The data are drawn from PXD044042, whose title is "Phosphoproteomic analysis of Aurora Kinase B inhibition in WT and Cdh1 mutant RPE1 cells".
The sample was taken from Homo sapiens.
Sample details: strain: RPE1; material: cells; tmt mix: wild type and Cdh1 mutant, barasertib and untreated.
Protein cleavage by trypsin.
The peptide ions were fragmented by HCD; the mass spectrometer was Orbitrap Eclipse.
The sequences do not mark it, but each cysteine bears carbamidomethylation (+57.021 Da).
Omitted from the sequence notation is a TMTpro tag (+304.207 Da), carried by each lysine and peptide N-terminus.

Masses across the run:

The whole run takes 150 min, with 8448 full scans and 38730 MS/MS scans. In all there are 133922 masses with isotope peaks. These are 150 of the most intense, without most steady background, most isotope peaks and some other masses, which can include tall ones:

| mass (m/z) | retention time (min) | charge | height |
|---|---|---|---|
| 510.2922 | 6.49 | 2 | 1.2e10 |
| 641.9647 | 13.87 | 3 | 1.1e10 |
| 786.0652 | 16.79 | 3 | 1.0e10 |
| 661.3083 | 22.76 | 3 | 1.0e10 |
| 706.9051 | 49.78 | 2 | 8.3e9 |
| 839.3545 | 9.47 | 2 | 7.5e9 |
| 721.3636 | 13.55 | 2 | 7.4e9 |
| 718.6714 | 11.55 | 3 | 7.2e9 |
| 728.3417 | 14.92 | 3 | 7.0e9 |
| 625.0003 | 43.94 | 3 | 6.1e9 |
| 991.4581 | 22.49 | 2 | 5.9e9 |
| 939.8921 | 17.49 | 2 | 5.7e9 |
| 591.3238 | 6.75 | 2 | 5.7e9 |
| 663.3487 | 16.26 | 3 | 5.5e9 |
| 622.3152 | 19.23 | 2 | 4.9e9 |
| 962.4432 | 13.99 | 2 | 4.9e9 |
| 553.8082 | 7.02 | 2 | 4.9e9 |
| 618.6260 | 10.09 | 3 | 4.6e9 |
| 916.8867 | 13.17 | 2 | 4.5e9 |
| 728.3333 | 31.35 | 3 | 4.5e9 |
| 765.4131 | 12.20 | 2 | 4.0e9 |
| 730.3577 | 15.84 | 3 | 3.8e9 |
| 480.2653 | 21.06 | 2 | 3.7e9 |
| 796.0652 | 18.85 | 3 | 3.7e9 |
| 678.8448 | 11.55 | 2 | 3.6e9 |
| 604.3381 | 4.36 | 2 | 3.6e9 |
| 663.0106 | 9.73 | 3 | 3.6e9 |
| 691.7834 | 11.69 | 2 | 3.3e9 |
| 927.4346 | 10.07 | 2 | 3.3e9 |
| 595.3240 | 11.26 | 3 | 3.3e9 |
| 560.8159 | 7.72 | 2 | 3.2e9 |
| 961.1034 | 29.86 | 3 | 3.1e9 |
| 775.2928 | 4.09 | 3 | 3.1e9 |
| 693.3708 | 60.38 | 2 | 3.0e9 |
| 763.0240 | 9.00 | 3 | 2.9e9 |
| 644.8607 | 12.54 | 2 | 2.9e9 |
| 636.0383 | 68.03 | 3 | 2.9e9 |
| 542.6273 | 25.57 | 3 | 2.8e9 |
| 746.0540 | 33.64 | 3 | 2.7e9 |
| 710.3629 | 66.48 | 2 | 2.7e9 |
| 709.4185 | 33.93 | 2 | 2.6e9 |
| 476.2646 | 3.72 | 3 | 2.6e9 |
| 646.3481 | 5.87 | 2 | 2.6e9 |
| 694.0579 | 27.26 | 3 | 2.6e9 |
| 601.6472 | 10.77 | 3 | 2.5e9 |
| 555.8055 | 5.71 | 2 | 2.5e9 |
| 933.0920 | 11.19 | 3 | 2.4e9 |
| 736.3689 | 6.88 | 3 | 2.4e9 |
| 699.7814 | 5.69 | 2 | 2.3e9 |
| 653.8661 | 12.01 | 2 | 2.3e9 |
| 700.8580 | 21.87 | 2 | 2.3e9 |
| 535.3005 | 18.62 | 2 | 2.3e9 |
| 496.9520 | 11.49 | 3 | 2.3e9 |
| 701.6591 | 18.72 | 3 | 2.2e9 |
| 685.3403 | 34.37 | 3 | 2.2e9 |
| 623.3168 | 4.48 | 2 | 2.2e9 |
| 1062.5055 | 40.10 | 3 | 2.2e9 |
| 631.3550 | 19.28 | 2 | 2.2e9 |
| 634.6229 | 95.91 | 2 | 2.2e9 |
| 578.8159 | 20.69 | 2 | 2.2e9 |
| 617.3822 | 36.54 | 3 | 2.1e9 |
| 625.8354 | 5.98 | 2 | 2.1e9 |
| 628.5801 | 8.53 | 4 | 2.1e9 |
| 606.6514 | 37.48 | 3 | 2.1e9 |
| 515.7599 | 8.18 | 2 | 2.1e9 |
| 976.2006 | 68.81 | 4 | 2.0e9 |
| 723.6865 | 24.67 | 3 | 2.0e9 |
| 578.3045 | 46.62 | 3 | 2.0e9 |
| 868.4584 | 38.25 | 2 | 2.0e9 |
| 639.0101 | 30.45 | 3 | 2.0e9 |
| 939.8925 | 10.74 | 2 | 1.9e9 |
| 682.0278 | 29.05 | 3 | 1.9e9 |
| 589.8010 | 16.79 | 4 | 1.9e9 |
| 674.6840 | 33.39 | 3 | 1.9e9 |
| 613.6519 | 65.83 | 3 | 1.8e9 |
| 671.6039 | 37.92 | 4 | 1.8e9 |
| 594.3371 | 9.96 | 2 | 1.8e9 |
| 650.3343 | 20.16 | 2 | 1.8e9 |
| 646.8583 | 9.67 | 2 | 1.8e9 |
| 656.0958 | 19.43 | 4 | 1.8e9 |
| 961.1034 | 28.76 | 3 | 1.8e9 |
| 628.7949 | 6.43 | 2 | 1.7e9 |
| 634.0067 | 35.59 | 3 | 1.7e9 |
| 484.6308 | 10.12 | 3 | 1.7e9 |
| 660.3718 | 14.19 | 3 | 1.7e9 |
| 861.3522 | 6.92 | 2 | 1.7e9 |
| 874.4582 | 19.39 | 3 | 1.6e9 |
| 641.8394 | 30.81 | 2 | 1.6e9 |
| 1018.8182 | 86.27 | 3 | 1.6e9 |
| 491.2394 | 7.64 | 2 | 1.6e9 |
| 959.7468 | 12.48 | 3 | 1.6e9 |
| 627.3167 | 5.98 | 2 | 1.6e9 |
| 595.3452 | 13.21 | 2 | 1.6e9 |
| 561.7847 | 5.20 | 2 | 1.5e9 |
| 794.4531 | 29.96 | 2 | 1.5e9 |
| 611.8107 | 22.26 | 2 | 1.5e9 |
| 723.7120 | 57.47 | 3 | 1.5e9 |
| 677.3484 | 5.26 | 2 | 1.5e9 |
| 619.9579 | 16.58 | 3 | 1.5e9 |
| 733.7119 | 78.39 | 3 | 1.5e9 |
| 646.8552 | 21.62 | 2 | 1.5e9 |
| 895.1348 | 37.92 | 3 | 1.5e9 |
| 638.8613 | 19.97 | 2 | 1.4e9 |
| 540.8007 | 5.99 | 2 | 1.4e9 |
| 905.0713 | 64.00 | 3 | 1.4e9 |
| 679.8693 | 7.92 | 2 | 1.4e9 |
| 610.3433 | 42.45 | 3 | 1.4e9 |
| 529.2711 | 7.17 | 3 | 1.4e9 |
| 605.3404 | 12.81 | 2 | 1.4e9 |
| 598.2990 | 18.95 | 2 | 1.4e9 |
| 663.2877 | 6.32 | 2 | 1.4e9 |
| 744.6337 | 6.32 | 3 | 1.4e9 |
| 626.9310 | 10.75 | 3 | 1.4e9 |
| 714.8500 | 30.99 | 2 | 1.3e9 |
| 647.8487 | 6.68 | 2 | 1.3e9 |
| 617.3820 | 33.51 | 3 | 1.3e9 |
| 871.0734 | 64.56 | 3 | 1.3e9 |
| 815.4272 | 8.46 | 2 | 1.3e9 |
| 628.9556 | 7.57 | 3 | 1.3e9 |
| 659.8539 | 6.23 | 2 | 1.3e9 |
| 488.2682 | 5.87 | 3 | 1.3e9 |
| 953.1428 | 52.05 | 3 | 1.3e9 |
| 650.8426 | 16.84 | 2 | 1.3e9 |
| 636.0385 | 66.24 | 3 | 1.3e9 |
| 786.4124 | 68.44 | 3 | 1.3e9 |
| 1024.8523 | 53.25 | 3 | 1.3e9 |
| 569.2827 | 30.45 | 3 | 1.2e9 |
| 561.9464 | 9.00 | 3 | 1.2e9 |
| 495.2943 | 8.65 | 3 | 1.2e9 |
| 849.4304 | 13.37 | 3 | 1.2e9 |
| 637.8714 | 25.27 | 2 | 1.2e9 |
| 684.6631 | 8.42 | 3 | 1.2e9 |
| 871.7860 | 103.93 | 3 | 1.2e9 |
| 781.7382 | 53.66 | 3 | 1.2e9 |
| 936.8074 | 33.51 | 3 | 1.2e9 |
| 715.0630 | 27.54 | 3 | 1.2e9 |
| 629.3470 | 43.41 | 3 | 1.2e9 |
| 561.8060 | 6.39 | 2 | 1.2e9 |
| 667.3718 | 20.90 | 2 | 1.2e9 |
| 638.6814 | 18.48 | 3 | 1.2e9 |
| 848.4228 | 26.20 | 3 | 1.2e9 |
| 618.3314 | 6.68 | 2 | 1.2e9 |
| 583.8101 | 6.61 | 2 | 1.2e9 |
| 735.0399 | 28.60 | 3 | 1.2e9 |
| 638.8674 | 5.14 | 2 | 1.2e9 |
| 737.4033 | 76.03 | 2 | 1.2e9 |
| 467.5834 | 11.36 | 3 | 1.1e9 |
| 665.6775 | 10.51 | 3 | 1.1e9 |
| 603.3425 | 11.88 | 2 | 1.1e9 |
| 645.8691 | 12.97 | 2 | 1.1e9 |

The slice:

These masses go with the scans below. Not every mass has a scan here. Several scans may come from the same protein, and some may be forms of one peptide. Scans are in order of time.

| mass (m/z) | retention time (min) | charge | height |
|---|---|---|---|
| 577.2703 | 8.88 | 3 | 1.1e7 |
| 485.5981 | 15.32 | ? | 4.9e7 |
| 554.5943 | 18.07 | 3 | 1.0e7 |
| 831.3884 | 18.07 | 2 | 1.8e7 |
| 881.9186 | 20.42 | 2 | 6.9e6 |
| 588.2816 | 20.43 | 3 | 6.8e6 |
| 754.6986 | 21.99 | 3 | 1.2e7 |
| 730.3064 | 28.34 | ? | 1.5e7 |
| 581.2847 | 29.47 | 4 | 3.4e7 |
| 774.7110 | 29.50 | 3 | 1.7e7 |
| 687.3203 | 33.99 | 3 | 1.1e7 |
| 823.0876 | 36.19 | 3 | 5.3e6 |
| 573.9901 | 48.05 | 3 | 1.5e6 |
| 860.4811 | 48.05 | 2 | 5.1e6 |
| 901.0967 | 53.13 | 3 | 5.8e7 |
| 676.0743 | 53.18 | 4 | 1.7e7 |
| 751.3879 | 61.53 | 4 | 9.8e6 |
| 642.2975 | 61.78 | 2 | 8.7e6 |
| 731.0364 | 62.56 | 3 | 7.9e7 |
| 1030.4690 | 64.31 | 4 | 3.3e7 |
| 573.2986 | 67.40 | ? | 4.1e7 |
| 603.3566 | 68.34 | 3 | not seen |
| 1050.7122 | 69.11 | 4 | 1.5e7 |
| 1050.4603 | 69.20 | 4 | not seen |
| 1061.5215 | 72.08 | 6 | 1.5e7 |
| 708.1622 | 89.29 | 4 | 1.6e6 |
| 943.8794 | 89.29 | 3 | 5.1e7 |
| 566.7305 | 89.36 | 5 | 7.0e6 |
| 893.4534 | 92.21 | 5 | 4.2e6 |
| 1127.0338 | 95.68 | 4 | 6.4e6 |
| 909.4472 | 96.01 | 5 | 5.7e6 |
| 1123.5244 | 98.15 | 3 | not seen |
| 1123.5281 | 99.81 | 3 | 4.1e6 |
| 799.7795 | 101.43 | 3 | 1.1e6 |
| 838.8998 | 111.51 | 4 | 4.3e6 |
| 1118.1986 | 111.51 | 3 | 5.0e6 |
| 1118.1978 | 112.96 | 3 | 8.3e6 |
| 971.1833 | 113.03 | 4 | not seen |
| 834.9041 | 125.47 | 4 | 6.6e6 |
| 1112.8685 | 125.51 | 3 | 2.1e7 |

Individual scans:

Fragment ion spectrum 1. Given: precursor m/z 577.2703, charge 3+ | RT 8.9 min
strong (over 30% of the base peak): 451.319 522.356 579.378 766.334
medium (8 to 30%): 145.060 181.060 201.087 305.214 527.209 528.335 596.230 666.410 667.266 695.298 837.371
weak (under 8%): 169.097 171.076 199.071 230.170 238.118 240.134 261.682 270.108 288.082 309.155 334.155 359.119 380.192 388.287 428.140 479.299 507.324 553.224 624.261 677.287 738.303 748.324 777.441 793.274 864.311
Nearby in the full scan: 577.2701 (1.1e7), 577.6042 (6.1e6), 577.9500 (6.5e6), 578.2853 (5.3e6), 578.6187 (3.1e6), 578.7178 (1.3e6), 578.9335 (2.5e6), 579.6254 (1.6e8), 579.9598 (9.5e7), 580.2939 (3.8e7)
Potential peptides: not identified

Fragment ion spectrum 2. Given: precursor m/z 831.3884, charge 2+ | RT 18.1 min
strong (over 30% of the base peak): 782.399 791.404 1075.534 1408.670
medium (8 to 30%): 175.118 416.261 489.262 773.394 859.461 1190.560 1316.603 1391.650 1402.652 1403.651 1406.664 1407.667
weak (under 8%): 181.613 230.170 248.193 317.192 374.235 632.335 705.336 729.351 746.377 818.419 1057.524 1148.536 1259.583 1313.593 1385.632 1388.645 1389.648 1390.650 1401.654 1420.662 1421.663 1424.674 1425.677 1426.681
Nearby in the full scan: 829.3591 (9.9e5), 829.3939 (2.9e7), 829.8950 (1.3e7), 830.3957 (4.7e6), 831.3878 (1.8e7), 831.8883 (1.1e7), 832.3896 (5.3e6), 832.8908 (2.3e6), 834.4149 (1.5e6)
Potential peptides:
- S(+79.97)DSELNSEVAAR (confident, 99%)
Interpreted peaks: 175.118 y1 | 317.192 y3 | 416.261 y4 | 489.262 b2-H3PO4 | 632.335 y6 | 705.336 b4-H3PO4 | 729.351 y7-NH3 | 746.377 y7 | 782.399 p-H3PO4(2+) | 818.419 b5-H3PO4 | 859.461 y8 | 1057.524 y10-H2O | 1075.534 y10 | 1148.536 b8-H3PO4 | 1190.560 y11

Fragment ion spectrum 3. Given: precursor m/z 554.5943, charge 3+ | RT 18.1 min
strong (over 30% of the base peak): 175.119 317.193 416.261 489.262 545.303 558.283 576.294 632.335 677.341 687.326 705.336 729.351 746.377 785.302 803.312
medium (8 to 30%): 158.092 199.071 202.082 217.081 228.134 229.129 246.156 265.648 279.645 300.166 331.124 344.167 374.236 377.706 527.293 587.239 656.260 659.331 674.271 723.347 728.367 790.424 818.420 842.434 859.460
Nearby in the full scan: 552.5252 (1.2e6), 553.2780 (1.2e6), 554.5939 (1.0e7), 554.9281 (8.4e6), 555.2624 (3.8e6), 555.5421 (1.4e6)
Same neutral mass as scan 2, in a different charge state and at about the same time. The peaks in common include scan 2's y1, y3, y4, y6, y7 and y8.
Potential peptides:
- S(+79.97)DSELNSEVAAR (confident, 99%)
Interpreted peaks: 158.092 y1-NH3 | 175.119 y1 | 199.071 internal SE-H2O | 202.082 internal NS | 217.081 internal SE | 228.134 internal LN | 229.129 y2-NH3 | 246.156 y2 | 300.166 y3-NH3 | 317.193 y3 | 331.124 internal NSE | 416.261 y4 | 489.262 b2-H3PO4 | 527.293 y5-H2O | 545.303 y5 | 576.294 b3-H3PO4 | 587.239 b2 | 632.335 y6 | 656.260 b3-H2O | 674.271 b3 | 705.336 b4-H3PO4 | 728.367 y7-H2O | 729.351 y7-NH3 | 746.377 y7 | 785.302 b4-H2O | 803.312 b4 | 818.420 b5-H3PO4 | 842.434 y8-NH3 | 859.460 y8

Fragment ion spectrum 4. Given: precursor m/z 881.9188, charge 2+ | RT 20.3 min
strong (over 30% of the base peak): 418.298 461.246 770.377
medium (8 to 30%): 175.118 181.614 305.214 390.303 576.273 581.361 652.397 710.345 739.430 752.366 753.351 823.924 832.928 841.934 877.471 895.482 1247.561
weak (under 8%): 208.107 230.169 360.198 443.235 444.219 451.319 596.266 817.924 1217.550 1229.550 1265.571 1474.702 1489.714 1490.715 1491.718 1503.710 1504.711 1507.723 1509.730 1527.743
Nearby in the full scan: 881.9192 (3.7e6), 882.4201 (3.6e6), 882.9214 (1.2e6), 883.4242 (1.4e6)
Potential peptides:
- IYASSS(+79.97)PPDTGQR (probable, 90%)
- IYASS(+79.97)SPPDTGQR (unlikely, 10%)
Interpreted peaks for the leading candidate: 175.118 y1 | 305.214 intact tag | 360.198 y3 | 390.303 a1 | 418.298 b1 | 443.235 y4-H2O | 444.219 y4-NH3 | 461.246 y4 | 576.273 y5 | 581.361 b2 | 596.266 internal PPDTGQ | 652.397 b3 | 739.430 b4 | 752.366 y7-H2O | 753.351 y7-NH3 | 770.377 y7 | 832.928 p-H3PO4(2+) | 895.482 b6-H3PO4 | 1247.561 y12-H3PO4

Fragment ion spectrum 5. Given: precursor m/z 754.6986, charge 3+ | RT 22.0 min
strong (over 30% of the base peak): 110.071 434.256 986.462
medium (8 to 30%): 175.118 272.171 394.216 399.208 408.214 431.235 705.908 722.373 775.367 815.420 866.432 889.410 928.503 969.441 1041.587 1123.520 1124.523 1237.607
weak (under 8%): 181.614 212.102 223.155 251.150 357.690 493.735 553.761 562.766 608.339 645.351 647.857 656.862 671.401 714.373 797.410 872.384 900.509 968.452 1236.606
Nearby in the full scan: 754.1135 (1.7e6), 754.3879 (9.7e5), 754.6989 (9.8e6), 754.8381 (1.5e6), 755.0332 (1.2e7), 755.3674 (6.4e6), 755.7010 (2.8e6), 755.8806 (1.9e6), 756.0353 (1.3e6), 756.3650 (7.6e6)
Potential peptides:
- EPNS(+79.97)TILHPNGGTEQGAR (probable, 90%)
- EPNST(+79.97)ILHPNGGTEQGAR (unlikely, 5%)
Interpreted peaks for the leading candidate: 110.071 Imm-H | 175.118 y1 | 212.102 internal PN | 223.155 internal LH-CO | 251.150 internal LH | 431.235 y4 | 434.256 b1 | 493.735 y10(2+) | 645.351 b3 | 714.373 b4-H3PO4 | 775.367 y8 | 815.420 b5-H3PO4 | 872.384 y9-NH3 | 889.410 y9 | 928.503 b6-H3PO4 | 968.452 y10-H2O | 969.441 y10-NH3 | 986.462 y10 | 1041.587 b7-H3PO4 | 1123.520 y11 | 1124.523 y11 isotope | 1236.606 y12

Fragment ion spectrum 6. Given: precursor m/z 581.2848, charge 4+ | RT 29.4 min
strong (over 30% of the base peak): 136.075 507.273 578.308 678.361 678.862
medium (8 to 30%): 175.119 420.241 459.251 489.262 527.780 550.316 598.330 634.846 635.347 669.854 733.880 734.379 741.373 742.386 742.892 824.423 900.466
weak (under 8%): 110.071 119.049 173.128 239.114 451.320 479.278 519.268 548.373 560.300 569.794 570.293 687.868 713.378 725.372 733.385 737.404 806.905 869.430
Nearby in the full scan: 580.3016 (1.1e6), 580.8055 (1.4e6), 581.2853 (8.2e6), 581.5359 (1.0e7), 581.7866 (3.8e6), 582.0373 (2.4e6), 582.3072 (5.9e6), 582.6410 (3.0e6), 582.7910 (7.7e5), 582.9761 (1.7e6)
Potential peptides:
- DSAYQSITHYRPVS(+79.97)ASR (possible, 55%)
- DSAYQSITHYRPVSAS(+79.97)R (possible, 40%)
Interpreted peaks for the leading candidate: 110.071 Imm-H | 136.075 Imm-Y | 175.119 y1 | 239.114 internal TH | 420.241 b1 | 459.251 y8-H3PO4(2+) | 479.278 a2 | 489.262 b2-H2O | 507.273 b2 | 527.780 y9-H3PO4(2+) | 550.316 a3 | 560.300 b3-H2O | 578.308 b3 | 598.330 y6-H3PO4 | 634.846 y11-H3PO4(2+) | 635.347 y11-H3PO4(2+) isotope | 678.361 y12-H3PO4(2+) | 678.862 y12-H3PO4(2+) isotope | 713.378 a4 | 741.373 b4 | 742.386 y13-H3PO4(2+) | 742.892 y13-H3PO4(2+) isotope | 869.430 b5

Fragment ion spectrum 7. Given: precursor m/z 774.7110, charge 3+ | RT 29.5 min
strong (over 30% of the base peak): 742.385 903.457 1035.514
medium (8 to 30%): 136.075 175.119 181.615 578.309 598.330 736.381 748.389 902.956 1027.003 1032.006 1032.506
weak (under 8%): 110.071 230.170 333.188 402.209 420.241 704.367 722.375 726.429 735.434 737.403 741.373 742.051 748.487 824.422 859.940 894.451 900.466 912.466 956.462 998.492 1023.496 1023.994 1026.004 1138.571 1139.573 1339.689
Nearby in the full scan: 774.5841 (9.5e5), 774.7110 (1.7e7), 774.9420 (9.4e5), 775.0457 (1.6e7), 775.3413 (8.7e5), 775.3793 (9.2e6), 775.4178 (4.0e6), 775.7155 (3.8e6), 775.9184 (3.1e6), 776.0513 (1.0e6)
Potential peptides:
- DSAYQSITHYRPVS(+79.97)ASR (probable, 90%)
- DSAYQSITHYRPVSAS(+79.97)R (unlikely, 5%)
Interpreted peaks for the leading candidate: 110.071 Imm-H | 136.075 Imm-Y | 175.119 y1 | 333.188 y3 | 402.209 y4-H3PO4 | 420.241 b1 | 578.309 b3 | 598.330 y6-H3PO4 | 741.373 b4 | 742.051 p-H3PO4(3+) | 742.385 y13-H3PO4(2+) | 903.457 b13-NH3(2+) | 956.462 b6

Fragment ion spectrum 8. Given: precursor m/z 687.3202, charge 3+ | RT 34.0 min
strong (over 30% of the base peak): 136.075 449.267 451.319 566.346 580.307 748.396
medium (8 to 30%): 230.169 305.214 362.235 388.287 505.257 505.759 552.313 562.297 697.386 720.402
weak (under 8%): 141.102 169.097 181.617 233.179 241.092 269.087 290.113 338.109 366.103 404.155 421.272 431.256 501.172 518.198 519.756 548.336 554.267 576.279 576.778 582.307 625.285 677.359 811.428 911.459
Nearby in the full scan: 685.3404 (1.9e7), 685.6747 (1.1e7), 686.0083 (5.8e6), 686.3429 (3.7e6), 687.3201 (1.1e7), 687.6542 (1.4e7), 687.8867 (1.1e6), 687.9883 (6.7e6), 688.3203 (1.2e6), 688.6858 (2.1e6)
Potential peptides:
- GSMPAYS(+79.97)GNNMDK (confident, 99%)
Interpreted peaks: 136.075 Imm-Y | 141.102 internal PA-CO | 169.097 internal PA | 305.214 intact tag | 362.235 b1 | 421.272 a2 | 431.256 b2-H2O | 449.267 b2 | 451.319 y1 | 548.336 y2-H2O | 552.313 a3 | 562.297 b3-H2O | 566.346 y2 | 580.307 b3 | 677.359 b4 | 697.386 y3 | 720.402 a5 | 748.396 b5 | 811.428 y4 | 911.459 b6

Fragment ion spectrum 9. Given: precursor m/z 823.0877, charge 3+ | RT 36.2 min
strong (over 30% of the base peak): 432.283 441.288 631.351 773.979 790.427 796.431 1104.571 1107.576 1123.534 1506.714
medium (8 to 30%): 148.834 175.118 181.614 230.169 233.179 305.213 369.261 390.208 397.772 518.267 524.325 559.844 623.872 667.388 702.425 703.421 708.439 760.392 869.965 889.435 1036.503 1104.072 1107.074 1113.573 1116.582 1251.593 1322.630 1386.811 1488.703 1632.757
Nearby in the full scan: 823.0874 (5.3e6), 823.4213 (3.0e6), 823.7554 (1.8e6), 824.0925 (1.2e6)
Potential peptides:
- KGS(+79.97)PSAQSFEELQSQR (probable, 95%)
Interpreted peaks: 175.118 y1 | 305.213 intact tag | 369.261 b1(2+) | 390.208 y3 | 397.772 b2(2+) | 432.283 b3-H3PO4(2+) | 518.267 y4 | 524.325 b5-H3PO4(2+) | 559.844 b6-H3PO4(2+) | 623.872 b7-H3PO4(2+) | 631.351 y5 | 667.388 b8-H3PO4(2+) | 760.392 y6 | 790.427 p-H3PO4(3+) | 869.965 b11-H3PO4(2+) | 889.435 y7 | 1036.503 y8 | 1123.534 y9 | 1251.593 y10 | 1322.630 y11 | 1488.703 y13-H2O | 1506.714 y13 | 1632.757 y15-H3PO4

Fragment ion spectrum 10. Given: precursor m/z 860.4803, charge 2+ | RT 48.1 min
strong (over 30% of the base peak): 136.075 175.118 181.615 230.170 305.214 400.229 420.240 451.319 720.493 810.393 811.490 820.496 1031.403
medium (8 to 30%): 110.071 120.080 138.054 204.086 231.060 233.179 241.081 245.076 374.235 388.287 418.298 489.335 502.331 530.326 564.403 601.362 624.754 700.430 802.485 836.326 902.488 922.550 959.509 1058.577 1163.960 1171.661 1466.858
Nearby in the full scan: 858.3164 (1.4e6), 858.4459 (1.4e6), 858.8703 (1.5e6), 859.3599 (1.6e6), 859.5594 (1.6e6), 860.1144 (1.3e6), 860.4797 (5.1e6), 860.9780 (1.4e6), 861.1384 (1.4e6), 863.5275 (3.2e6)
Potential peptides:
- S(+79.97)GVAVSDGVIK (confident, 99%)
Interpreted peaks: 305.214 intact tag | 451.319 y1 | 530.326 b3-H3PO4 | 564.403 y2 | 601.362 b4-H3PO4 | 700.430 b5-H3PO4 | 720.493 y4 | 811.490 p-H3PO4(2+) | 902.488 b7-H3PO4 | 922.550 y6 | 959.509 b8-H3PO4 | 1058.577 b9-H3PO4 | 1171.661 b10-H3PO4

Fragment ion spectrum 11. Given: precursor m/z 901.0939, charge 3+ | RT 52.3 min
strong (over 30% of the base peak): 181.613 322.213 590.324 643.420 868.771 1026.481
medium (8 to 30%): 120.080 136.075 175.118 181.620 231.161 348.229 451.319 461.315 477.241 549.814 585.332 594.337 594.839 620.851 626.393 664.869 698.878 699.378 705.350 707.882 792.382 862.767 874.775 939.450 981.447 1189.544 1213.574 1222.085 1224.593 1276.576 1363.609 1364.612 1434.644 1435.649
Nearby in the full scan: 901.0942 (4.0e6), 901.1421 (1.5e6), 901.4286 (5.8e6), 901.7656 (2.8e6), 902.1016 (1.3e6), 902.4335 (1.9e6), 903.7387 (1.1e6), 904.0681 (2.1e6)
Potential peptides:
- RLS(+79.97)PPSSSAASSYSFSDLNSTR (confident, 98%)
Interpreted peaks: 120.080 Imm-F | 136.075 Imm-Y | 175.118 y1 | 231.161 b1(2+) | 322.213 b3-H3PO4(2+) | 461.315 b1 | 477.241 y4 | 549.814 b8-H3PO4(2+) | 585.332 b9-H3PO4(2+) | 590.324 y5 | 620.851 b10-H3PO4(2+) | 643.420 b3-H3PO4 | 705.350 y6 | 707.882 b12-H3PO4(2+) | 792.382 y7 | 939.450 y8 | 1026.481 y9 | 1189.544 y10 | 1276.576 y11 | 1363.609 y12 | 1364.612 y12 isotope | 1434.644 y13 | 1435.649 y13 isotope

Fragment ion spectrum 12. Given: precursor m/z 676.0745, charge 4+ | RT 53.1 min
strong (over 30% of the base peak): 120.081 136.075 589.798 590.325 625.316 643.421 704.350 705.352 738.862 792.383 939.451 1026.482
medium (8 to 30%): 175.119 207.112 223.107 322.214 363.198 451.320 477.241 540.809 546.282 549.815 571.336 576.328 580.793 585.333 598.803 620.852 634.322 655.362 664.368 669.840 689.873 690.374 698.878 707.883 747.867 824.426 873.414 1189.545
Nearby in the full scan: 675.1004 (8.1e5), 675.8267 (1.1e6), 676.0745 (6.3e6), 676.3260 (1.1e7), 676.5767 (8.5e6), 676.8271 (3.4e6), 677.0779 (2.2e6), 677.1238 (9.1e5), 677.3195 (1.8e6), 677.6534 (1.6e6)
The same neutral mass as scan 11, at another charge. Recurring here: that scan's y1, y4, y5, y6, y7, y8, y9 and y10.
Potential peptides:
- RLS(+79.97)PPSSSAASSYSFSDLNSTR (confident, 98%)
Interpreted peaks: 120.081 Imm-F | 136.075 Imm-Y | 175.119 y1 | 322.214 b3-H3PO4(2+) | 363.198 y3 | 477.241 y4 | 546.282 b7-H2O(2+) | 549.815 b8-H3PO4(2+) | 585.333 b9-H3PO4(2+) | 589.798 b8-H2O(2+) | 590.325 y5 | 598.803 b8(2+) | 620.852 b10-H3PO4(2+) | 625.316 b9-H2O(2+) | 634.322 b9(2+) | 643.421 b3-H3PO4 | 664.368 b11-H3PO4(2+) | 669.840 b10(2+) | 704.350 b11-H2O(2+) | 705.352 y6 | 707.883 b12-H3PO4(2+) | 747.867 b12-H2O(2+) | 792.383 y7 | 873.414 b14-NH3(2+) | 939.451 y8 | 1026.482 y9 | 1189.545 y10

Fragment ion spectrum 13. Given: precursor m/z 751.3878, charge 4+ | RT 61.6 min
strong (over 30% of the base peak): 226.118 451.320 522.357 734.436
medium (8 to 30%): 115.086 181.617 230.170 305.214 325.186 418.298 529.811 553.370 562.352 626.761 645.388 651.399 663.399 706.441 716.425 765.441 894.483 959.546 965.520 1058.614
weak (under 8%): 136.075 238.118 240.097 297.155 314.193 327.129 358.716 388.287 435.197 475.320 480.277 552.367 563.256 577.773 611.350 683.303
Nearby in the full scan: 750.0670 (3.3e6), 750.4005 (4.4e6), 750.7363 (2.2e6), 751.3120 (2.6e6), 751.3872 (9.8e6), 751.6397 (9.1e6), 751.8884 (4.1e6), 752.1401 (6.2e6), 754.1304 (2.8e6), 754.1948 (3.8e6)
Potential peptides:
- LGSTAPQVLSTSS(+79.97)PAQQAENEAK (possible, 60%)
- LGSTAPQVLS(+79.97)TSSPAQQAENEAK (unlikely, 15%)
- LGSTAPQVLSTS(+79.97)SPAQQAENEAK (unlikely, 15%)
- LGSTAPQVLST(+79.97)SSPAQQAENEAK (unlikely, 10%)
Interpreted peaks for the leading candidate: 226.118 internal PQ | 297.155 internal APQ | 305.214 intact tag | 325.186 internal PQV | 418.298 b1 | 451.320 y1 | 475.320 b2 | 522.357 y2 | 562.352 b3 | 645.388 b4-H2O | 651.399 y3 | 663.399 b4 | 706.441 a5 | 716.425 b5-H2O | 734.436 b5 | 765.441 y4 | 894.483 y5 | 959.546 b7 | 965.520 y6 | 1058.614 b8

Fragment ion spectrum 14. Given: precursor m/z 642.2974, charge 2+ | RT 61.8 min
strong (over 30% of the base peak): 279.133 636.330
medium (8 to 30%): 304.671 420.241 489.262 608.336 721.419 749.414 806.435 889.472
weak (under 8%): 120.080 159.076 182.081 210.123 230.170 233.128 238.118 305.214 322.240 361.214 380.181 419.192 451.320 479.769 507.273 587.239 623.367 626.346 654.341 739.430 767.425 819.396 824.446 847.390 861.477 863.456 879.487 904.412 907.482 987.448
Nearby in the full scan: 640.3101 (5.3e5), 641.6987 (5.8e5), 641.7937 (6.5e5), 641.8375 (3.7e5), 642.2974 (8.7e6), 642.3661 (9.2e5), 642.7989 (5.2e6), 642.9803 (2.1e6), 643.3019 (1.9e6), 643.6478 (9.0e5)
Potential peptides:
- DS(+79.97)FIGTPY (confident, 99%)
Interpreted peaks: 120.080 Imm-F | 159.076 internal GT | 182.081 y1 | 279.133 y2 | 305.214 intact tag | 380.181 y3 | 419.192 y4-H2O | 420.241 b1 | 489.262 b2-H3PO4 | 587.239 b2 | 636.330 b3-H3PO4 | 749.414 b4-H3PO4 | 806.435 b5-H3PO4 | 819.396 a4 | 847.390 b4 | 904.412 b5 | 907.482 b6-H3PO4 | 987.448 b6-H2O

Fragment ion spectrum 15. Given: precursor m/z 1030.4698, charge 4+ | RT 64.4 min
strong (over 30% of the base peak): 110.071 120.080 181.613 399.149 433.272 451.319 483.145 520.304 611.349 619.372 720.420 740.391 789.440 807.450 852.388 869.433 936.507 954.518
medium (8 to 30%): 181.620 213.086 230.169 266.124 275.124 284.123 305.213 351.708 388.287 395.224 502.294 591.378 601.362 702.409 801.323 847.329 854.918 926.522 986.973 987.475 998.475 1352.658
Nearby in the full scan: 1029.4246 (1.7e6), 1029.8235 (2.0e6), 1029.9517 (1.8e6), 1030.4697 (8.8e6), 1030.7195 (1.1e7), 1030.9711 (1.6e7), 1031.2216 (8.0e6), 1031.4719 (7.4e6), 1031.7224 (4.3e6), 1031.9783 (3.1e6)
Potential peptides:
- QSVTSFPDADAFHHQVHDDDLLSSS(+79.97)EEECK (possible, 40%)
- QSVTSFPDADAFHHQVHDDDLLSS(+79.97)SEEECK (unlikely, 30%)
- QSVTSFPDADAFHHQVHDDDLLS(+79.97)SSEEECK (unlikely, 25%)
Interpreted peaks for the leading candidate: 110.071 Imm-H | 120.080 Imm-F | 213.086 internal PD | 266.124 internal HQ | 275.124 internal HH | 284.123 internal PDA | 305.213 intact tag | 399.149 internal PDAD | 433.272 b1 | 451.319 y1 | 483.145 internal HDDD | 502.294 b2-H2O | 520.304 b2 | 591.378 a3 | 601.362 b3-H2O | 611.349 y2 | 619.372 b3 | 702.409 b4-H2O | 720.420 b4 | 740.391 y3 | 789.440 b5-H2O | 807.450 b5 | 869.433 y4 | 926.522 a6 | 936.507 b6-H2O | 954.518 b6 | 986.973 b15(2+) | 987.475 b15(2+) isotope | 998.475 y5 | 1352.658 b10

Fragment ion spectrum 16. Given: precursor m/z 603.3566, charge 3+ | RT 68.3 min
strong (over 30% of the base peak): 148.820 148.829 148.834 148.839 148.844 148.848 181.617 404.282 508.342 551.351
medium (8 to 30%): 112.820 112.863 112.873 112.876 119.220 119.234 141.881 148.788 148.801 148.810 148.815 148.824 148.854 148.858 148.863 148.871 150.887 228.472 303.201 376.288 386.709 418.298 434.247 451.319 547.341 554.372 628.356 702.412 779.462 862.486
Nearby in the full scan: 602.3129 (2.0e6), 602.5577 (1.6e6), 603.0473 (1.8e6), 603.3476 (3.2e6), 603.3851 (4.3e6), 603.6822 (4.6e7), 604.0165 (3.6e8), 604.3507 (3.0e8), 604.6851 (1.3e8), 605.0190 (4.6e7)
Potential peptides: no reliable match

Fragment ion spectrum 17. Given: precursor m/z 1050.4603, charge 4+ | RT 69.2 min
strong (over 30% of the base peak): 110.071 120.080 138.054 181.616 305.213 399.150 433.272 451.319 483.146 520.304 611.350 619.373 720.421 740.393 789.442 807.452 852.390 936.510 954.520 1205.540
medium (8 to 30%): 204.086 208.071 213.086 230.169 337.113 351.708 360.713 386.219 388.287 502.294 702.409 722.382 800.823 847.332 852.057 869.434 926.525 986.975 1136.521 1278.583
Potential peptides:
- QSVTSFPDADAFHHQVHDDDLLSS(+79.97)S(+79.97)EEECK (unlikely, 30%)
- QSVTSFPDADAFHHQVHDDDLLS(+79.97)SS(+79.97)EEECK (unlikely, 30%)
- QSVTSFPDADAFHHQVHDDDLLS(+79.97)S(+79.97)SEEECK (unlikely, 30%)
Interpreted peaks for the leading candidate: 110.071 Imm-H | 120.080 Imm-F | 213.086 internal PD | 305.213 intact tag | 399.150 internal PDAD | 433.272 b1 | 451.319 y1 | 483.146 internal HDDD | 502.294 b2-H2O | 520.304 b2 | 611.350 y2 | 619.373 b3 | 702.409 b4-H2O | 720.421 b4 | 722.382 y3-H2O | 740.393 y3 | 789.442 b5-H2O | 807.452 b5 | 852.057 b20(3+) | 852.390 b20(3+) isotope | 869.434 y4 | 926.525 a6 | 936.510 b6-H2O | 954.520 b6 | 986.975 b15(2+)

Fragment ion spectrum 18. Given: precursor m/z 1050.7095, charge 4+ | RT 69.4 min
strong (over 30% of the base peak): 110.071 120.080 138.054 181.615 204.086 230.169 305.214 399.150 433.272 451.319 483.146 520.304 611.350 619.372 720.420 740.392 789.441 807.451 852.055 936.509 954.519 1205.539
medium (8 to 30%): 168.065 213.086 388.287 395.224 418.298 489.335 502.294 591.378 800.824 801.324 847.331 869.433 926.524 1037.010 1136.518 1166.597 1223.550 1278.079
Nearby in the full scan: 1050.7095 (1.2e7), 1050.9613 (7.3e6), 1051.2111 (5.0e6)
Potential peptides:
- QSVTSFPDADAFHHQVHDDDLLSS(+79.97)S(+79.97)EEECK isolated at M+1 (unlikely, 30%)
- QSVTSFPDADAFHHQVHDDDLLS(+79.97)SS(+79.97)EEECK isolated at M+1 (unlikely, 25%)
- QSVTSFPDADAFHHQVHDDDLLS(+79.97)S(+79.97)SEEECK isolated at M+1 (unlikely, 25%)
- QSVTSFPDADAFHHQ(+0.98)VHDDDLLS(+79.97)S(+79.97)SEEECK (unlikely, 10%)
Interpreted peaks for the leading candidate: 110.071 Imm-H | 120.080 Imm-F | 213.086 internal PD | 305.214 intact tag | 399.150 internal PDAD | 433.272 b1 | 451.319 y1 | 483.146 internal HDDD | 502.294 b2-H2O | 520.304 b2 | 591.378 a3 | 611.350 y2 | 619.372 b3 | 720.420 b4 | 740.392 y3 | 789.441 b5-H2O | 807.451 b5 | 852.055 b20(3+) | 869.433 y4 | 926.524 a6 | 936.509 b6-H2O | 954.519 b6 | 1166.597 b8

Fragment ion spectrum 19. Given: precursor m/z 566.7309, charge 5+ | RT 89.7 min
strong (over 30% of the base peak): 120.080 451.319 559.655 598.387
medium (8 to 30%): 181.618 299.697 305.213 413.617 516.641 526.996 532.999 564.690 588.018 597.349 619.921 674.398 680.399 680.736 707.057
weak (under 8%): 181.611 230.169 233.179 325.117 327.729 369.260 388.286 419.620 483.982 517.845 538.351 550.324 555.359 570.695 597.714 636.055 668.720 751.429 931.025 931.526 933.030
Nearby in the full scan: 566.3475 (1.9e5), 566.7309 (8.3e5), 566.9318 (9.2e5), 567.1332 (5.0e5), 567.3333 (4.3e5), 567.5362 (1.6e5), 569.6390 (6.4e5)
Potential peptides:
- KKS(+79.97)PNELVDDLFK (confident, 99%)
Interpreted peaks: 120.080 Imm-F | 299.697 y2(2+) | 305.213 intact tag | 369.260 b1(2+) | 451.319 y1 | 516.641 b5(3+) | 559.655 b6(3+) | 597.349 b7(3+) | 598.387 y2 | 619.921 b3-H3PO4(2+) | 668.720 b9(3+) | 707.057 b10(3+)

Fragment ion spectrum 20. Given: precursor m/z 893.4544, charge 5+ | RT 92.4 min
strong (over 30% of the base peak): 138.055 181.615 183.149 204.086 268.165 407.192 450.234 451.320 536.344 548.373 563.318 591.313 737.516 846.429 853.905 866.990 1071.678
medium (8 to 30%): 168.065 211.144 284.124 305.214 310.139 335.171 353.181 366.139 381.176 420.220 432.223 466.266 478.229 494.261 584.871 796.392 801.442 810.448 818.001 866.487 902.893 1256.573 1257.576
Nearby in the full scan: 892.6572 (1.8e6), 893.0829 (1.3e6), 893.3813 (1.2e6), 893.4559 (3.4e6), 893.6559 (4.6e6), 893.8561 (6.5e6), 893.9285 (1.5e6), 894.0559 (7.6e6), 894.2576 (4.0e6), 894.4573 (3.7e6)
Potential peptides:
- KPPGT(+79.97)PPPSALPLGAPPPDALPPGPTPEDS(+79.97)PSLETGSR (possible, 55%)
Interpreted peaks: 268.165 internal PLG | 284.124 internal PDA | 305.214 intact tag | 310.139 internal PPD | 353.181 internal PPSA | 381.176 internal PPDA | 407.192 internal PPPD | 420.220 y4 | 450.234 internal PPPSA | 466.266 internal PPSAL | 478.229 internal PPPDA | 494.261 internal PPDAL | 536.344 b5-H3PO4(2+) | 563.318 internal PPPSAL | 584.871 b6-H3PO4(2+) | 591.313 internal PPPDAL | 737.516 b1 | 801.442 b10-NH3(2+) | 846.429 y8 | 866.487 b11(2+) | 866.990 b11(2+) isotope | 1071.678 b5-H3PO4 | 1256.573 y12-H3PO4 | 1257.576 y12-H3PO4 isotope

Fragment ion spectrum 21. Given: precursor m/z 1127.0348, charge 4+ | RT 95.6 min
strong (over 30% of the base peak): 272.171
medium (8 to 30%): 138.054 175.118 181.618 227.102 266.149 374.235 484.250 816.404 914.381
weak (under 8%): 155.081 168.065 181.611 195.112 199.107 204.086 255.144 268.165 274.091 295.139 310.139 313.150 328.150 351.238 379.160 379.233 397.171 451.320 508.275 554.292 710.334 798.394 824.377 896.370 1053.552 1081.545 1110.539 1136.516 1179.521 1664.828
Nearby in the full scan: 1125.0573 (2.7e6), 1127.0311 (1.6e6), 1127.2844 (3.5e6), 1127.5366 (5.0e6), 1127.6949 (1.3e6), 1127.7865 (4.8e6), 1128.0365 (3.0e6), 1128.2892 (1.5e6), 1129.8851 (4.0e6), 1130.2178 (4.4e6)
Potential peptides:
- S(+79.97)PETDPPAPPALESDNPSQPETSLPGISAQPVSDLDPDPR (possible, 60%)
Interpreted peaks: 155.081 internal PG | 175.118 y1 | 195.112 internal PP | 199.107 internal PE-CO | 227.102 internal PE | 255.144 y2-NH3 | 266.149 internal PPA | 268.165 internal LPG | 272.171 y2 | 295.139 internal PSQ-H2O | 310.139 internal DPP | 313.150 internal PSQ | 328.150 internal PET | 379.233 internal PPAL | 484.250 y4 | 508.275 internal PPALE | 554.292 internal PGISAQ | 816.404 b5-H3PO4 | 896.370 b5-H2O | 914.381 b5 | 1081.545 b8-H3PO4 | 1110.539 y10 | 1179.521 b8

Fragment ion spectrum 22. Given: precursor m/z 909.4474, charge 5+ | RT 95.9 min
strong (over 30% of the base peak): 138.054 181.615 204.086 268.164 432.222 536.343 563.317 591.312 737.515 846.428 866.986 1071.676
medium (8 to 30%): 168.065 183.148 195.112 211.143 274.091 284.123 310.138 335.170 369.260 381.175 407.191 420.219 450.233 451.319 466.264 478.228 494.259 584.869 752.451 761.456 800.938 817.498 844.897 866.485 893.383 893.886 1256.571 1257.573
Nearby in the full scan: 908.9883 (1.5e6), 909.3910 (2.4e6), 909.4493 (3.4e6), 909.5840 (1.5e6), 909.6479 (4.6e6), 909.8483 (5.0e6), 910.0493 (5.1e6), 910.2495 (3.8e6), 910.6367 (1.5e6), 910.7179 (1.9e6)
Potential peptides:
- KPPGT(+79.97)PPPSALPLGAPPPDALPPGPT(+79.97)PEDS(+79.97)PSLETGSR (possible, 55%)
Interpreted peaks: 268.164 internal PLG | 284.123 internal PDA | 310.138 internal PPD | 369.260 b1(2+) | 381.175 internal PPDA | 407.191 internal PPPD | 420.219 y4 | 450.233 internal PPPSA | 466.264 internal PPSAL | 478.228 internal PPPDA | 494.259 internal PPDAL | 536.343 b5-H3PO4(2+) | 563.317 internal PPPSAL | 584.869 b6-H3PO4(2+) | 591.312 internal PPPDAL | 737.515 b1 | 800.938 b10-H2O(2+) | 817.498 b11-H3PO4(2+) | 846.428 y8 | 866.485 b11(2+) | 866.986 b11(2+) isotope | 893.383 y17-H3PO4(2+) | 893.886 y17-H3PO4(2+) isotope | 1071.676 b5-H3PO4 | 1256.571 y12-H3PO4 | 1257.573 y12-H3PO4 isotope

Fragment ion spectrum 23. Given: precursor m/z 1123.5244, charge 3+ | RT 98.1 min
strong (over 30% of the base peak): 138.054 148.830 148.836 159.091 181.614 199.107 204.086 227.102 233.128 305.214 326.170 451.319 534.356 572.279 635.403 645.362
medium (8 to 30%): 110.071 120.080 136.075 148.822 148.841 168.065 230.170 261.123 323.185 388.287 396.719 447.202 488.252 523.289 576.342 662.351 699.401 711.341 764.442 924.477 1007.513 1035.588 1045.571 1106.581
Potential peptides:
- RDS(+79.97)FIGTPYWMAPEVVM(+15.99)CETM(+15.99)K (likely, 70%)
- RDS(+79.97)FIGTPYWM(+15.99)APEVVMCETM(+15.99)K (unlikely, 15%)
Interpreted peaks for the leading candidate: 120.080 Imm-F | 136.075 Imm-Y | 159.091 Imm-W | 305.214 intact tag | 323.185 b3-H3PO4(2+) | 326.170 internal PEV | 396.719 b4-H3PO4(2+) | 447.202 internal PYW | 451.319 y1 | 534.356 y2-CH4SO | 572.279 b7-H2O(2+) | 576.342 b2 | 635.403 y3-CH4SO | 645.362 b3-H3PO4 | 662.351 b9-H3PO4(2+) | 699.401 y3 | 711.341 b9(2+) | 764.442 y4-CH4SO | 924.477 y5-CH4SO

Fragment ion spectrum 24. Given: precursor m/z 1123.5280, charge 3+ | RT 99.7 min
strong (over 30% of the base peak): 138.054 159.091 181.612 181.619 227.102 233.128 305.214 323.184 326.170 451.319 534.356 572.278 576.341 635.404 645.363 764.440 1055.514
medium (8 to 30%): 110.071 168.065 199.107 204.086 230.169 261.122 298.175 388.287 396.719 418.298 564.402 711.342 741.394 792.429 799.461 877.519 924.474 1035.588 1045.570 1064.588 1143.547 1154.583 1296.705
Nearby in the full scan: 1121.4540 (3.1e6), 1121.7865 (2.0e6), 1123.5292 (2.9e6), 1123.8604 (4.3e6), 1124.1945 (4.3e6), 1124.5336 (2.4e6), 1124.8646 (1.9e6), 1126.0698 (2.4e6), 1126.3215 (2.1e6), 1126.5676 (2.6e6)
Potential peptides:
- RDS(+79.97)FIGTPYWM(+15.99)APEVVMCETM(+15.99)K (possible, 55%)
Interpreted peaks: 159.091 Imm-W | 305.214 intact tag | 323.184 b3-H3PO4(2+) | 326.170 internal PEV | 396.719 b4-H3PO4(2+) | 451.319 y1 | 534.356 y2-CH4SO | 572.278 b7-H2O(2+) | 576.341 b2 | 635.404 y3-CH4SO | 645.363 b3-H3PO4 | 711.342 b9(2+) | 792.429 b4-H3PO4 | 924.474 y5-CH4SO | 1055.514 y6-CH4SO | 1143.547 b7-H2O | 1154.583 y7-CH4SO

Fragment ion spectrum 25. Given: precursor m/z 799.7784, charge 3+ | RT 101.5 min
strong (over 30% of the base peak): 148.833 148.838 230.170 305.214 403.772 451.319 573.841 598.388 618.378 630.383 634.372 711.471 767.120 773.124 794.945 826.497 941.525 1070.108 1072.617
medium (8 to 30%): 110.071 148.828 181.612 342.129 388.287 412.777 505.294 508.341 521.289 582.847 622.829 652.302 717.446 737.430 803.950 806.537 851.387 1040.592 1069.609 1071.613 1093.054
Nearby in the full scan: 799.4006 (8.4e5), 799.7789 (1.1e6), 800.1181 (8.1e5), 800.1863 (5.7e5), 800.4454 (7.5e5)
Potential peptides:
- KS(+79.97)PNELVDDLFK (confident, 99%)
Interpreted peaks: 305.214 intact tag | 403.772 b2-H3PO4(2+) | 451.319 y1 | 573.841 b5-H3PO4(2+) | 598.388 y2 | 622.829 b5(2+) | 630.383 b6-H3PO4(2+) | 711.471 y3 | 737.430 b8-H3PO4(2+) | 767.120 p-H3PO4(3+) | 794.945 b9-H3PO4(2+) | 806.537 b2-H3PO4 | 826.497 y4 | 941.525 y5 | 1040.592 y6

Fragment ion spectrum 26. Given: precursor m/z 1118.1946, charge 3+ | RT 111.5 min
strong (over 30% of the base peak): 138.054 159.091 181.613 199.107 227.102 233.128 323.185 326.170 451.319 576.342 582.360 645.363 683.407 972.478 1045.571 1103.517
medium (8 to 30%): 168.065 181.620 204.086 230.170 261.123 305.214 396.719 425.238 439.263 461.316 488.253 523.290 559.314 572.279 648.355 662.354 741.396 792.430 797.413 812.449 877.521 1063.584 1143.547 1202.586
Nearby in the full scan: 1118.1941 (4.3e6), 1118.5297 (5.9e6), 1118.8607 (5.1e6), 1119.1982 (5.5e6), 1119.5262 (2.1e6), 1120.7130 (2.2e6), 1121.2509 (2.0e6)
Potential peptides:
- RDS(+79.97)FIGTPYWM(+15.99)APEVVMCETMK (confident, 98%)
Interpreted peaks: 159.091 Imm-W | 199.107 internal TP | 227.102 internal PE | 233.128 internal PY-CO | 261.123 internal PY | 305.214 intact tag | 323.185 b3-H3PO4(2+) | 326.170 internal PEV | 396.719 b4-H3PO4(2+) | 425.238 internal PEVV | 451.319 y1 | 461.316 b1 | 559.314 b2-NH3 | 572.279 b7-H2O(2+) | 576.342 b2 | 582.360 y2 | 645.363 b3-H3PO4 | 662.354 b9-H3PO4(2+) | 683.407 y3 | 792.430 b4-H3PO4 | 812.449 y4 | 972.478 y5 | 1063.584 b7-H3PO4 | 1103.517 y6 | 1143.547 b7-H2O | 1202.586 y7

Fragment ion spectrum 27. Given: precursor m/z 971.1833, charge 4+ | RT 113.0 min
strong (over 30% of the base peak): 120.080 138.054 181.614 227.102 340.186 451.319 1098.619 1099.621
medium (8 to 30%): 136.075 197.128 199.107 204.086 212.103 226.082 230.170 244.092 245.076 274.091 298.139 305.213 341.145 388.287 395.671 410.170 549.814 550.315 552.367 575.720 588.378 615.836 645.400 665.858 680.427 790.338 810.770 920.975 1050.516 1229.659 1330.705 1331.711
Potential peptides: none found

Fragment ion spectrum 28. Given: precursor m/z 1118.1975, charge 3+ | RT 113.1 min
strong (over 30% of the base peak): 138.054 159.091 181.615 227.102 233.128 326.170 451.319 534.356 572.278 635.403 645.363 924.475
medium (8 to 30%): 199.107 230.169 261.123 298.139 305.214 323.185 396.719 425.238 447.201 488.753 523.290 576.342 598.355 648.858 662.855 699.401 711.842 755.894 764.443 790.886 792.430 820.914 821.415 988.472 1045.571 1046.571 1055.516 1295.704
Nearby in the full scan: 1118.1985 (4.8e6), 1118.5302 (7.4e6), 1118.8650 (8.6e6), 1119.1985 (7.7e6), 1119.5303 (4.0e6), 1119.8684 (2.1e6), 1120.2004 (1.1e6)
Potential peptides:
- RDS(+79.97)FIGTPYWMAPEVVMCETM(+15.99)K (probable, 85%)
Interpreted peaks: 159.091 Imm-W | 298.139 internal APE | 305.214 intact tag | 323.185 b3-H3PO4(2+) | 326.170 internal PEV | 396.719 b4-H3PO4(2+) | 425.238 internal PEVV | 447.201 internal PYW | 451.319 y1 | 534.356 y2-CH4SO | 572.278 b7-H2O(2+) | 576.342 b2 | 598.355 y2 | 635.403 y3-CH4SO | 645.363 b3-H3PO4 | 699.401 y3 | 764.443 y4-CH4SO | 792.430 b4-H3PO4 | 820.914 b11-H3PO4(2+) | 821.415 b11-H3PO4(2+) isotope | 924.475 y5-CH4SO | 988.472 y5 | 1055.516 y6-CH4SO

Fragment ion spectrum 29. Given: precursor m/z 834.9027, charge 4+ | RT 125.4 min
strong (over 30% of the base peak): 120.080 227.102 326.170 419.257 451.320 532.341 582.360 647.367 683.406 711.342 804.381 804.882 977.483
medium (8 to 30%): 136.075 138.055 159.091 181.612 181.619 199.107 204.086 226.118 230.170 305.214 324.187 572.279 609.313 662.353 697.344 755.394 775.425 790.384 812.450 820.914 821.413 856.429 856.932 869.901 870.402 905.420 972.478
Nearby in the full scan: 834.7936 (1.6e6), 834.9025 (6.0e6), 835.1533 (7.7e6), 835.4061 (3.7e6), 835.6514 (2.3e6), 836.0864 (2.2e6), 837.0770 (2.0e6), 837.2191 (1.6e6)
Against scan 26, this peptide measures about 15.98 Da lighter. Shared peaks include scan 26's y1, y2, y3, y4 and y5.
Potential peptides:
- RDSFIGT(+79.97)PYWMAPEVVMCETMK (probable, 85%)
Interpreted peaks: 120.080 Imm-F | 136.075 Imm-Y | 159.091 Imm-W | 199.107 internal PE-CO | 227.102 internal PE | 305.214 intact tag | 326.170 internal PEV | 451.320 y1 | 572.279 b7-H2O(2+) | 582.360 y2 | 662.353 b9-H3PO4(2+) | 683.406 y3 | 711.342 b9(2+) | 755.394 b10-H3PO4(2+) | 804.381 b10(2+) | 804.882 b10(2+) isotope | 812.450 y4 | 820.914 b11-H3PO4(2+) | 821.413 b11-H3PO4(2+) isotope | 856.429 b12-H3PO4(2+) | 856.932 b12-H3PO4(2+) isotope | 869.901 b11(2+) | 870.402 b11(2+) isotope | 905.420 b12(2+) | 972.478 y5

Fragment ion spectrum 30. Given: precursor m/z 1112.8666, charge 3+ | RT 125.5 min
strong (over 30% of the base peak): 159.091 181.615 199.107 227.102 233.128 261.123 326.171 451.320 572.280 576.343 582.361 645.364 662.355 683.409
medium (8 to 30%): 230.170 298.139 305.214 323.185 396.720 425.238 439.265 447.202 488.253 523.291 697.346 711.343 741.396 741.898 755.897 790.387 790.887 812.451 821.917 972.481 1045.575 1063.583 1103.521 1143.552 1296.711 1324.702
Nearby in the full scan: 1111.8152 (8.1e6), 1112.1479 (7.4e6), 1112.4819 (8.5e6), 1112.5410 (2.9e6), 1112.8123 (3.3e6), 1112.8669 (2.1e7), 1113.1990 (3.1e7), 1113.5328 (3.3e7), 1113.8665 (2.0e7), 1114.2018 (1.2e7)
Same neutral mass as scan 29, at another charge and at about the same time. A modification may sit on another residue here, which would move the fragments between the two sites. Recurring here: that scan's b9(2+), y1, y2, y3, y4 and y5.
Potential peptides:
- RDS(+79.97)FIGTPYWMAPEVVMCETMK (confident, 98%)
Interpreted peaks: 159.091 Imm-W | 199.107 internal TP | 227.102 internal PE | 233.128 internal PY-CO | 261.123 internal PY | 298.139 internal APE | 305.214 intact tag | 323.185 b3-H3PO4(2+) | 326.171 internal PEV | 396.720 b4-H3PO4(2+) | 425.238 internal PEVV | 447.202 internal PYW | 451.320 y1 | 572.280 b7-H2O(2+) | 576.343 b2 | 582.361 y2 | 645.364 b3-H3PO4 | 662.355 b9-H3PO4(2+) | 683.409 y3 | 711.343 b9(2+) | 790.887 y11-H2O(2+) | 812.451 y4 | 972.481 y5 | 1063.583 b7-H3PO4 | 1103.521 y6 | 1143.552 b7-H2O

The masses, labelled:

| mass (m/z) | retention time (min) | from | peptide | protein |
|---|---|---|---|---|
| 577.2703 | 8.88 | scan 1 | unassigned | - |
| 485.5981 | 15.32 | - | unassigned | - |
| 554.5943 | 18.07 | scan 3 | S(+79.97)DSELNSEVAAR | CYBRD1 |
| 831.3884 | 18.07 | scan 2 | S(+79.97)DSELNSEVAAR | CYBRD1 |
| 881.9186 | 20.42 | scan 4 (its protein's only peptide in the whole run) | IYASSS(+79.97)PPDTGQR (site uncertain) | PRKAG2 (rests on one peptide) |
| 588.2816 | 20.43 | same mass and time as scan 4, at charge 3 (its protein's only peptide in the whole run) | IYASSS(+79.97)PPDTGQR (site uncertain) | PRKAG2 (rests on one peptide) |
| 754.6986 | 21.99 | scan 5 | EPNS(+79.97)TILHPNGGTEQGAR (site uncertain) | CYBRD1 |
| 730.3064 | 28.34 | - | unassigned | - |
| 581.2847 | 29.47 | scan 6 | DSAYQSITHYRPVS(+79.97)ASR (site uncertain) | EMD |
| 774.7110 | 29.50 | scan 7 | DSAYQSITHYRPVS(+79.97)ASR (site uncertain) | EMD |
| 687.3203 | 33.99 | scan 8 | GSMPAYS(+79.97)GNNMDK | CYBRD1 |
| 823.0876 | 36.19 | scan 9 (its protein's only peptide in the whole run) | KGS(+79.97)PSAQSFEELQSQR | TWIST2 (rests on one peptide) |
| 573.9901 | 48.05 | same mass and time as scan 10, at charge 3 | S(+79.97)GVAVSDGVIK | CFL1 |
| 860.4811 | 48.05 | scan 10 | S(+79.97)GVAVSDGVIK | CFL1 |
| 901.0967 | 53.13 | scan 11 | RLS(+79.97)PPSSSAASSYSFSDLNSTR | EMD |
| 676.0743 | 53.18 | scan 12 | RLS(+79.97)PPSSSAASSYSFSDLNSTR | EMD |
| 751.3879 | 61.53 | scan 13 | LGSTAPQVLSTSS(+79.97)PAQQAENEAK (site uncertain) | NSFL1C |
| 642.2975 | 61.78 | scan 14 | DS(+79.97)FIGTPY | STK10 (or a close relative) |
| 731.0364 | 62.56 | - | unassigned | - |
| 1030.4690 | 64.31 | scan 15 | QSVTSFPDADAFHHQVHDDDLLSSS(+79.97)EEECK (site uncertain) | EMD |
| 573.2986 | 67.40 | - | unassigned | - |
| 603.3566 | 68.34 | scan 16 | unassigned | - |
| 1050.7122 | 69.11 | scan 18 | QSVTSFPDADAFHHQVHDDDLLSS(+79.97)S(+79.97)EEECK isolated at M+1 (modification uncertain) | EMD |
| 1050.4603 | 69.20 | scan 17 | QSVTSFPDADAFHHQVHDDDLLSS(+79.97)S(+79.97)EEECK (site uncertain) | EMD |
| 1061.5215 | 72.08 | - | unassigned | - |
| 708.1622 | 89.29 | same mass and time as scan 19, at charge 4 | KKS(+79.97)PNELVDDLFK | NSFL1C |
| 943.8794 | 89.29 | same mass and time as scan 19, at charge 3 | KKS(+79.97)PNELVDDLFK | NSFL1C |
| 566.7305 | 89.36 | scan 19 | KKS(+79.97)PNELVDDLFK | NSFL1C |
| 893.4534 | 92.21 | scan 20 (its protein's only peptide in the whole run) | KPPGT(+79.97)PPPSALPLGAPPPDALPPGPTPEDS(+79.97)PSLETGSR (uncertain) | GORASP1, if the peptide is right (rests on one peptide) |
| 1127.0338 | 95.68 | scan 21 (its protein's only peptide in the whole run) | S(+79.97)PETDPPAPPALESDNPSQPETSLPGISAQPVSDLDPDPR (uncertain) | CC2D1B, if the peptide is right (rests on one peptide) |
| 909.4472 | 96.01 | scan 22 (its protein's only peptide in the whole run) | KPPGT(+79.97)PPPSALPLGAPPPDALPPGPT(+79.97)PEDS(+79.97)PSLETGSR (uncertain) | GORASP1, if the peptide is right (rests on one peptide) |
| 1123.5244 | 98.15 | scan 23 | RDS(+79.97)FIGTPYWMAPEVVM(+15.99)CETM(+15.99)K (site uncertain) | STK10 |
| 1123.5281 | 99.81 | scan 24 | RDS(+79.97)FIGTPYWM(+15.99)APEVVMCETM(+15.99)K (uncertain) | STK10, if the peptide is right |
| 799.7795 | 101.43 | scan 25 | KS(+79.97)PNELVDDLFK | NSFL1C |
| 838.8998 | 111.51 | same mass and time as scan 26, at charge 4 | RDS(+79.97)FIGTPYWM(+15.99)APEVVMCETMK | STK10 |
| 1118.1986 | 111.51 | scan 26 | RDS(+79.97)FIGTPYWM(+15.99)APEVVMCETMK | STK10 |
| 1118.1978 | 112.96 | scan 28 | RDS(+79.97)FIGTPYWMAPEVVMCETM(+15.99)K | STK10 |
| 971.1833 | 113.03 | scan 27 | unassigned | - |
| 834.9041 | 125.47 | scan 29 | RDSFIGT(+79.97)PYWMAPEVVMCETMK | STK10 |
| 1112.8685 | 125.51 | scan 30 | RDS(+79.97)FIGTPYWMAPEVVMCETMK | STK10 |

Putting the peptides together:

- Scans 2, 3, 5 and 8: 3 peptides of Plasma membrane ascorbate-dependent reductase CYBRD1 (CYBRD1, Q53TN4). These scans cover residues 229-271 of its 286 residues.
- Scans 6, 7, 11, 12, 15, 17 and 18: 3 peptides of Emerin (EMD, P50402). These scans cover residues 47-68, 119-148 and 158-174 of its 254 residues.
- Scans 13, 19 and 25: 3 peptides of NSFL1 cofactor p47 (NSFL1C, Q9UNZ2). These scans cover residues 112-124 and 260-282 of its 370 residues.
- Scans 14, 23, 26, 28, 29 and 30: 2 peptides of Serine/threonine-protein kinase 10 (STK10, O94804). These scans cover residues 189-210 of its 968 residues. 1 of the peptides could also come from a close relative. Scan 24 may belong here too.